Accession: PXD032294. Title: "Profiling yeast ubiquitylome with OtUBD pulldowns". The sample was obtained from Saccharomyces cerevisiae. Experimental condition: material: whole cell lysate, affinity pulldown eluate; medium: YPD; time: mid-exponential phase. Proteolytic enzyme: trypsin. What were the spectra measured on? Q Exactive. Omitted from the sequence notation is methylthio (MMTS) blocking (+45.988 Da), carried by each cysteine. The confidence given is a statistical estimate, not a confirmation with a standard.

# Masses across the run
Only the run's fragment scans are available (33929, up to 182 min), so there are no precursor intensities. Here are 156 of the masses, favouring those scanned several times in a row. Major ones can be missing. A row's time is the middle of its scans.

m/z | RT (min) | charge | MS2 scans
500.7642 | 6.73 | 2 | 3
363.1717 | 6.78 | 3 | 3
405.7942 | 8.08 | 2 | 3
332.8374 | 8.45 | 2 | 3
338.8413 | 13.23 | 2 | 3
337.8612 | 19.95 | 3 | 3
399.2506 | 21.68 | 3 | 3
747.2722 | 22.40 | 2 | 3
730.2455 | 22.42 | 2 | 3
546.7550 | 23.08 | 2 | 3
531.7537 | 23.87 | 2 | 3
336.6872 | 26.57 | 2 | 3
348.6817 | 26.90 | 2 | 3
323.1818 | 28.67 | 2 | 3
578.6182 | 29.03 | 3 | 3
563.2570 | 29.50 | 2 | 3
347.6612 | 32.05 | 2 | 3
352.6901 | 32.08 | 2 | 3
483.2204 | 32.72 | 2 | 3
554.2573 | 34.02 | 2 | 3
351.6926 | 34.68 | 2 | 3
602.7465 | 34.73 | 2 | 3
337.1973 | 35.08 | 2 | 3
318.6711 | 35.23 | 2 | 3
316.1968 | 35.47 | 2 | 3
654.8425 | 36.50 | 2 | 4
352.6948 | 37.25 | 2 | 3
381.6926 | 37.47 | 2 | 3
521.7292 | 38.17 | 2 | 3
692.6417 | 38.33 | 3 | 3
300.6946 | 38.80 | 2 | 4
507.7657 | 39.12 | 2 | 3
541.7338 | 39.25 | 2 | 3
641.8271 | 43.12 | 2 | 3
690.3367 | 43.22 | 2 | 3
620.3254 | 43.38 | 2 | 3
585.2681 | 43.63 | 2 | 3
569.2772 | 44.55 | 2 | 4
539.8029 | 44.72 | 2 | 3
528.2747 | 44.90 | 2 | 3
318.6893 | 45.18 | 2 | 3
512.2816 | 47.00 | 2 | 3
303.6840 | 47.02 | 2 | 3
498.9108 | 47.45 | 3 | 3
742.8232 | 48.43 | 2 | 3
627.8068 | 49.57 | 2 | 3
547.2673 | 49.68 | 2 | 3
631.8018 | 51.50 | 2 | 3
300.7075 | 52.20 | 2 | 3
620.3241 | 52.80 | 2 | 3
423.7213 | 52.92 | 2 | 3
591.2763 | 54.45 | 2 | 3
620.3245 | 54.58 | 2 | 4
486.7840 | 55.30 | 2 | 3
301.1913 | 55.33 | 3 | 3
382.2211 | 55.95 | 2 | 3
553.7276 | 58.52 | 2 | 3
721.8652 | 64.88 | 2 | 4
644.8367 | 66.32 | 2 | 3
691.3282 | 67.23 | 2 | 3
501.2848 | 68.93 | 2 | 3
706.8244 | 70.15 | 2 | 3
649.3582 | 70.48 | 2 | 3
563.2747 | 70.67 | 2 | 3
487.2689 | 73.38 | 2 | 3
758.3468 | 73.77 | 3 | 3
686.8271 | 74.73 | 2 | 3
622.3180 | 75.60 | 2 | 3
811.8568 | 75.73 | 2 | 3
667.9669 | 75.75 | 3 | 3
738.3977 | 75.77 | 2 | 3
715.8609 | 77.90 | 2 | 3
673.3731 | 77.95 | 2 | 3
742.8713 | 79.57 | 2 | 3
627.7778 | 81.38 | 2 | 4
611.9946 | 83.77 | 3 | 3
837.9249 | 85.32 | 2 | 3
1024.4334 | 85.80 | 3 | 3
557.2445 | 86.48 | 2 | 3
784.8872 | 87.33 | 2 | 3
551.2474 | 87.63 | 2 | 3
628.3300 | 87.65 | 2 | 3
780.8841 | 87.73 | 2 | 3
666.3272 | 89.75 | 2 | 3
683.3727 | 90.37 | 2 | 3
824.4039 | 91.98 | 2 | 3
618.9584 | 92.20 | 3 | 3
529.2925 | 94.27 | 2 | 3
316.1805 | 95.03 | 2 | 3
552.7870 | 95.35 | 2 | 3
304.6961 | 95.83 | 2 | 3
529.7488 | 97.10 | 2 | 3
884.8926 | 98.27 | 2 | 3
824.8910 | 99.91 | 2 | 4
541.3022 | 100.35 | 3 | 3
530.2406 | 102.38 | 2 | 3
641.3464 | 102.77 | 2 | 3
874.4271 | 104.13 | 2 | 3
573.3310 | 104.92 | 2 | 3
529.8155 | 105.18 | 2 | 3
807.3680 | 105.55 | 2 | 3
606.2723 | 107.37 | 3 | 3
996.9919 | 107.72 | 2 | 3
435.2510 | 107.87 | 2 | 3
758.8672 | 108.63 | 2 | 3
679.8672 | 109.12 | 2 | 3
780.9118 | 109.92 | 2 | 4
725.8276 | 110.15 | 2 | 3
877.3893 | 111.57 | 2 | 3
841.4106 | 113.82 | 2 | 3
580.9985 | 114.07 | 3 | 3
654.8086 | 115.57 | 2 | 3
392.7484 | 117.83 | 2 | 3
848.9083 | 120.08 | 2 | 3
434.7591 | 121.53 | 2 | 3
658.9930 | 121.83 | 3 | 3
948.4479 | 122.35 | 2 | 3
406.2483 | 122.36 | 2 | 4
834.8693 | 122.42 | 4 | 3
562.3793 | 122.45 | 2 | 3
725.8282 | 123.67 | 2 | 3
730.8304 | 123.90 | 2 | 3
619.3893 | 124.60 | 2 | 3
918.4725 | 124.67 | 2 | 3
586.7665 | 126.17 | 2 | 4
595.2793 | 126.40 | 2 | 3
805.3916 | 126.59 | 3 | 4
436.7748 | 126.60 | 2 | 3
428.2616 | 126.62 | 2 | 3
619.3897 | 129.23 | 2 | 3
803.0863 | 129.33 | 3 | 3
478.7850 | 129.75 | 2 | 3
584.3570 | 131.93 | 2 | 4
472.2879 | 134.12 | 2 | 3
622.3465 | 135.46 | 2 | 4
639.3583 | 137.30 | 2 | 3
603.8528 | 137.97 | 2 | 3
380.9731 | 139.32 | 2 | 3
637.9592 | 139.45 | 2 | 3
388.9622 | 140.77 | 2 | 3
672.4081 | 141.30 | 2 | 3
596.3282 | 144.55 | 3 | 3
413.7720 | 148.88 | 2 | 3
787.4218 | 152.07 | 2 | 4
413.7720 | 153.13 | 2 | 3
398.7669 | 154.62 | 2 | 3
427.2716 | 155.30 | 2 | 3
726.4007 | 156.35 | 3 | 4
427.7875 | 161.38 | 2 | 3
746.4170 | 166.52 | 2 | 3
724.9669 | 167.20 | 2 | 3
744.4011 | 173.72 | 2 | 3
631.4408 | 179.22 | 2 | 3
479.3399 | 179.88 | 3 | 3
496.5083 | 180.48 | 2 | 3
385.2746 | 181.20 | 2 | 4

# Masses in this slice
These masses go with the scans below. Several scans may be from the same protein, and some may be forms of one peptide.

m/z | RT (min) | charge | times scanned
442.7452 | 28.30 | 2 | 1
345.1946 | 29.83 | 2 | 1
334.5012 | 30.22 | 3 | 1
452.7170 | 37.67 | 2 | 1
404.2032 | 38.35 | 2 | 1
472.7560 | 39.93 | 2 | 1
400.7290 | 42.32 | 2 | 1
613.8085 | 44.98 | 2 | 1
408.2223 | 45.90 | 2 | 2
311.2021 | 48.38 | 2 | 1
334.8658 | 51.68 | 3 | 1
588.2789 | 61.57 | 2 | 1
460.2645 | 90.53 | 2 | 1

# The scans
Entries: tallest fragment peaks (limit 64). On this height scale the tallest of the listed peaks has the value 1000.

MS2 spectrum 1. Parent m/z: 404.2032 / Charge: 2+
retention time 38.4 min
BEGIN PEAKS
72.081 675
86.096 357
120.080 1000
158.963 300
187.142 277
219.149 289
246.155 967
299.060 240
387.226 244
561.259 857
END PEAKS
Peak assignments: no assignments
What it could be: none found

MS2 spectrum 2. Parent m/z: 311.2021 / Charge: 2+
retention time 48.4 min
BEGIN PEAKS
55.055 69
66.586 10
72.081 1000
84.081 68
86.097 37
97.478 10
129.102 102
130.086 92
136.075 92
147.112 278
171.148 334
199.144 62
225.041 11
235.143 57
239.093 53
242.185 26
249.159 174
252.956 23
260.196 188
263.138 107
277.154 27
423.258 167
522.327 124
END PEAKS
Peak assignments: no assignments
What it could be: not identified

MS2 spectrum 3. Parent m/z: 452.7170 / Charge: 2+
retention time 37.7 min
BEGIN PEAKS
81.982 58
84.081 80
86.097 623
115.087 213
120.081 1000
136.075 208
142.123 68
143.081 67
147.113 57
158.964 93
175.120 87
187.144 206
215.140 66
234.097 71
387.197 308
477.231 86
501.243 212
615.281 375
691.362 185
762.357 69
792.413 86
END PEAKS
Peak assignments: 175.120 = y1 +R; 387.197 = y3 +PD; 501.243 = y4 +N; 762.357 = y6 +FN; 143.081 = b2 +AA; 615.281 = b6; 115.087 = a2; 120.081 = immonium F
What it could be: {"AAFNNPDR": "99%"}
Source protein: UV excision repair protein RAD23 (RAD23, P32628)

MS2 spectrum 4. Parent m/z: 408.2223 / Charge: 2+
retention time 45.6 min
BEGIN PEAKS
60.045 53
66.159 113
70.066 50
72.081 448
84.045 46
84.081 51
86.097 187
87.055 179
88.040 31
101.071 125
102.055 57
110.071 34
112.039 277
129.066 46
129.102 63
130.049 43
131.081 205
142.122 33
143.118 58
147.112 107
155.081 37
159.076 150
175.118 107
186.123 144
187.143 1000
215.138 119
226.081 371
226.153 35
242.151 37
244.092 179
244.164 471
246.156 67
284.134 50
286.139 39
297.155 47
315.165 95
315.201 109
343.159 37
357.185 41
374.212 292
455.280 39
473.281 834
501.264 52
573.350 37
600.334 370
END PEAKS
Peak assignments: 175.118 = y1 +R; 246.156 = y2 +A; 374.212 = y3 +Q; 473.281 = y4 +V; 130.049 = b1 +[+42.0106]-S; 244.092 = b2 +N; 343.159 = b3 +V; 357.185 = y3-NH3; 226.081 = b2-H2O; 102.055 = a1; 315.165 = a3; 60.045 = immonium S; 72.081 = immonium V; 84.045 = immonium Q-NH3; 87.055 = immonium N; 101.071 = immonium Q
What it could be: {"[+42.0106]-SNVVQAR": "99%"}
Source protein: Small ribosomal subunit protein uS11A (RPS14A, P06367)

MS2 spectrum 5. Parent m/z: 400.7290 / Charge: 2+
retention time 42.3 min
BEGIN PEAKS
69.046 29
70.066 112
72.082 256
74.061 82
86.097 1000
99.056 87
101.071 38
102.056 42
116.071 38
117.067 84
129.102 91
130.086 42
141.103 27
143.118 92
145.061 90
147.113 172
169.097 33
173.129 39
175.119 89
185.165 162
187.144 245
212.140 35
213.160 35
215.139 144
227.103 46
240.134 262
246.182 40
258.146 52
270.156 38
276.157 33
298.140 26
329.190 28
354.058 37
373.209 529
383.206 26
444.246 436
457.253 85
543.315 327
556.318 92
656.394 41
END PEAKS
Peak assignments: 147.113 = y1 +K; 276.157 = y2 +E; 373.209 = y3 +P; 444.246 = y4 +A; 543.315 = y5 +V; 656.394 = y6 +L; 145.061 = b2 +GS; 258.146 = b3 +L; 129.102 = y1-H2O; 130.086 = y1-NH3; 240.134 = b3-H2O; 117.067 = a2; 141.103 = internal AP-CO; 169.097 = internal AP; 185.165 = internal LV-CO; 213.160 = internal LV; 227.103 = internal PE; 298.140 = internal APE; 70.066 = immonium P; 72.082 = immonium V; 86.097 = immonium L/I; 102.056 = immonium E
What it could be: {"GSLVAPEK": "99%"}
Source protein: Alanine--tRNA ligase, mitochondrial (ALA1, P40825)

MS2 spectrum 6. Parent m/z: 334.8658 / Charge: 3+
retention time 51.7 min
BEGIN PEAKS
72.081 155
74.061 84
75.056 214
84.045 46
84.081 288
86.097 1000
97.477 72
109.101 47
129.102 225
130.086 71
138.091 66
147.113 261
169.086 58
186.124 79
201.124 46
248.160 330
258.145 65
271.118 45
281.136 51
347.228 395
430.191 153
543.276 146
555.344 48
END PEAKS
Peak assignments: 147.113 = y1 +K; 74.061 = y1 2+; 248.160 = y2 +T; 347.228 = y3 +V; 186.124 = b2 +GK; 430.191 = b4 +ED; 543.276 = b5 +L; 129.102 = y1-H2O; 130.086 = y1-NH3; 201.124 = internal VT; 258.145 = internal KE; 72.081 = immonium V; 84.045 = immonium E-H2O; 84.081 = immonium K-NH3; 86.097 = immonium L/I
What it could be: {"GKEDLLVTK": "99%"}
Source protein: rRNA 2'-O-methyltransferase fibrillarin (NOP1, P15646)

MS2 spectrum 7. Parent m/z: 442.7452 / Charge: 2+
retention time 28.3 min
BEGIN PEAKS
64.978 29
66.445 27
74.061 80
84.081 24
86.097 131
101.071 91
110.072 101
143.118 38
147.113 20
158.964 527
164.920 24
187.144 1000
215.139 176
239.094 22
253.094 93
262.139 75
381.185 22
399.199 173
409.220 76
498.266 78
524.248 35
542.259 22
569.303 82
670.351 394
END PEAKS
Peak assignments: 147.113 = y1 +K; 262.139 = y2 +D; 399.199 = y3 +H; 498.266 = y4 +V; 569.303 = y5 +A; 670.351 = y6 +T; 215.139 = b2 +TL; 381.185 = y3-H2O; 74.061 = a1; 187.144 = a2; 253.094 = internal HD; 409.220 = internal TAVH; 84.081 = immonium K-NH3; 86.097 = immonium L/I; 110.072 = immonium H
What it could be: {"TLTAVHDK": "99%"}
Source protein: Small ribosomal subunit protein eS7A (RPS7A, P26786) (or a close relative)

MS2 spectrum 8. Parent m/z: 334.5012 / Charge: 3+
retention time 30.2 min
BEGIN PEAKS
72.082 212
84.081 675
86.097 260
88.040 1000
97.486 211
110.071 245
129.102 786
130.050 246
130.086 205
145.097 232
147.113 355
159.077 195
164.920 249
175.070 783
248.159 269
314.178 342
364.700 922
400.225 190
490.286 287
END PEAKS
Peak assignments: 147.113 = y1 +K; 248.159 = y2 +T; 490.286 = y4 +EL; 314.178 = y5 2+ +H; 364.700 = y6 2+ +T; 400.225 = y7 2+ +A; 129.102 = y1-H2O; 130.086 = y1-NH3; 88.040 = a1; 175.070 = a2; 159.077 = internal SA; 84.081 = immonium K-NH3; 86.097 = immonium L/I; 110.071 = immonium H
What it could be: {"DSATHELTK": "99%"}
Source protein: Eukaryotic translation initiation factor 3 subunit I (TIF34, P40217)

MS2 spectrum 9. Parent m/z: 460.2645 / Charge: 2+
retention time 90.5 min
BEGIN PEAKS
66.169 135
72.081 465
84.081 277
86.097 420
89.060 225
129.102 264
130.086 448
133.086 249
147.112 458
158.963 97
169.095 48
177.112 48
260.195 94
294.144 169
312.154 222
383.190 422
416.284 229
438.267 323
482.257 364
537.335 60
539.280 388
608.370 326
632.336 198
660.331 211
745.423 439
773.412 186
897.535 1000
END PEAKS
Peak assignments: no assignments
What it could be: not identified

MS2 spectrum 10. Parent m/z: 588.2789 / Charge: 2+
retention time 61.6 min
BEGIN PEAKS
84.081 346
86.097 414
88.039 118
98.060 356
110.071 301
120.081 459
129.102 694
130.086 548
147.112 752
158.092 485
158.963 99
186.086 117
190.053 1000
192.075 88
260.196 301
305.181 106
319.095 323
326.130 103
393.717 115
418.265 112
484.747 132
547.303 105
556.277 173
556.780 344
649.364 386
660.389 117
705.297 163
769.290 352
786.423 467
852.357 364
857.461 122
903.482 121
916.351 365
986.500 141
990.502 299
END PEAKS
Peak assignments: 147.112 = y1 +K; 260.196 = y2 +L; 649.364 = y5 +NQF; 786.423 = y6 +H; 393.717 = y6 2+; 857.461 = y7 +A; 986.500 = y8 +E; 190.053 = b1 +[+42.0106]-M[+15.9949]; 319.095 = b2 +E; 769.290 = b6; 916.351 = b7 +F; 129.102 = y1-H2O; 130.086 = y1-NH3; 484.747 = y8-H2O 2+; 705.297 = b6-CH4SO; 852.357 = b7-CH4SO; 556.277 = parent-CH4SO 2+; 84.081 = immonium K-NH3; 86.097 = immonium L/I; 110.071 = immonium H; 120.081 = immonium F
What it could be: {"[+42.0106]-M[+15.9949]EAHNQFLK": "99%"}
Source protein: Ribonucleoside-diphosphate reductase small chain 2 (RNR4, P49723)

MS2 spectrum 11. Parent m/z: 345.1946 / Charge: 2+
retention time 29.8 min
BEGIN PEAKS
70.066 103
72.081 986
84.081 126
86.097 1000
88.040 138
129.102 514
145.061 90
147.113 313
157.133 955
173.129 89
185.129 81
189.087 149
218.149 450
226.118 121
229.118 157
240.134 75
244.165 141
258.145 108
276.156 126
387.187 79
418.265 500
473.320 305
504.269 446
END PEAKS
Peak assignments: no assignments
What it could be: none found

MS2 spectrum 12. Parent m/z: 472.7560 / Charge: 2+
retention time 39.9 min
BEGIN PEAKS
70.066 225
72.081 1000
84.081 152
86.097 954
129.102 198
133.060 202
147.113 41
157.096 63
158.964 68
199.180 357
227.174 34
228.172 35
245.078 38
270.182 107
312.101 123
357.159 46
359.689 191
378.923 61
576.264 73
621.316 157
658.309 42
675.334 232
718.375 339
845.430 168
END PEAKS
Peak assignments: 133.060 = y1 +N; 576.264 = y5; 675.334 = y6 +V; 845.430 = y8 +GI; 157.096 = b2 +VG; 270.182 = b3 +I; 245.078 = y2-NH3; 658.309 = y6-NH3; 129.102 = a2; 228.172 = internal VK; 72.081 = immonium V; 84.081 = immonium K-NH3; 86.097 = immonium L/I
What it could be: {"VGIVKGEEN": "99%"}
Source protein: GrpE protein homolog, mitochondrial (MGE1, P38523)

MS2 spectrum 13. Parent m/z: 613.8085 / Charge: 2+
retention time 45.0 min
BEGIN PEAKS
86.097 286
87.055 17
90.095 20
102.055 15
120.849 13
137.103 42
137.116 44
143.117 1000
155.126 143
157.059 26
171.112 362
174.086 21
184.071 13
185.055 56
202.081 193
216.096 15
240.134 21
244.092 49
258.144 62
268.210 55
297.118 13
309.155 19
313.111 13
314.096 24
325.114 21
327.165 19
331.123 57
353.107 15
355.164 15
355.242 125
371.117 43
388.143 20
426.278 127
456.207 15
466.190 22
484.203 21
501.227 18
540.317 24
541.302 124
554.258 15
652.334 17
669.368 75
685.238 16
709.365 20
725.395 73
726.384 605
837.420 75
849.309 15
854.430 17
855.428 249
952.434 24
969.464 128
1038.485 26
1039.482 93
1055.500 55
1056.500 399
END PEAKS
Peak assignments: no assignments
What it could be: no reliable match

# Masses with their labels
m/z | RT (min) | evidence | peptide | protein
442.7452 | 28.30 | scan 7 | TLTAVHDK | RPS7A (or a close relative)
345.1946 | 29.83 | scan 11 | unassigned | -
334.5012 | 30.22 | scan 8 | DSATHELTK | TIF34
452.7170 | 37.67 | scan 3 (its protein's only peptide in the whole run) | AAFNNPDR | RAD23 (rests on one peptide)
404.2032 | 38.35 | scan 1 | unassigned | -
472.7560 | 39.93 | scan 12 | VGIVKGEEN | MGE1
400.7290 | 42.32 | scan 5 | GSLVAPEK | ALA1
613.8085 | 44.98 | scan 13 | unassigned | -
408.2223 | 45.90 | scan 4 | [+42.0106]-SNVVQAR | RPS14A
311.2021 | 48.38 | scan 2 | unassigned | -
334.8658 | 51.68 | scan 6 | GKEDLLVTK | NOP1
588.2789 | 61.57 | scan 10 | [+42.0106]-M[+15.9949]EAHNQFLK | RNR4
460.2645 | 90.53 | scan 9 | unassigned | -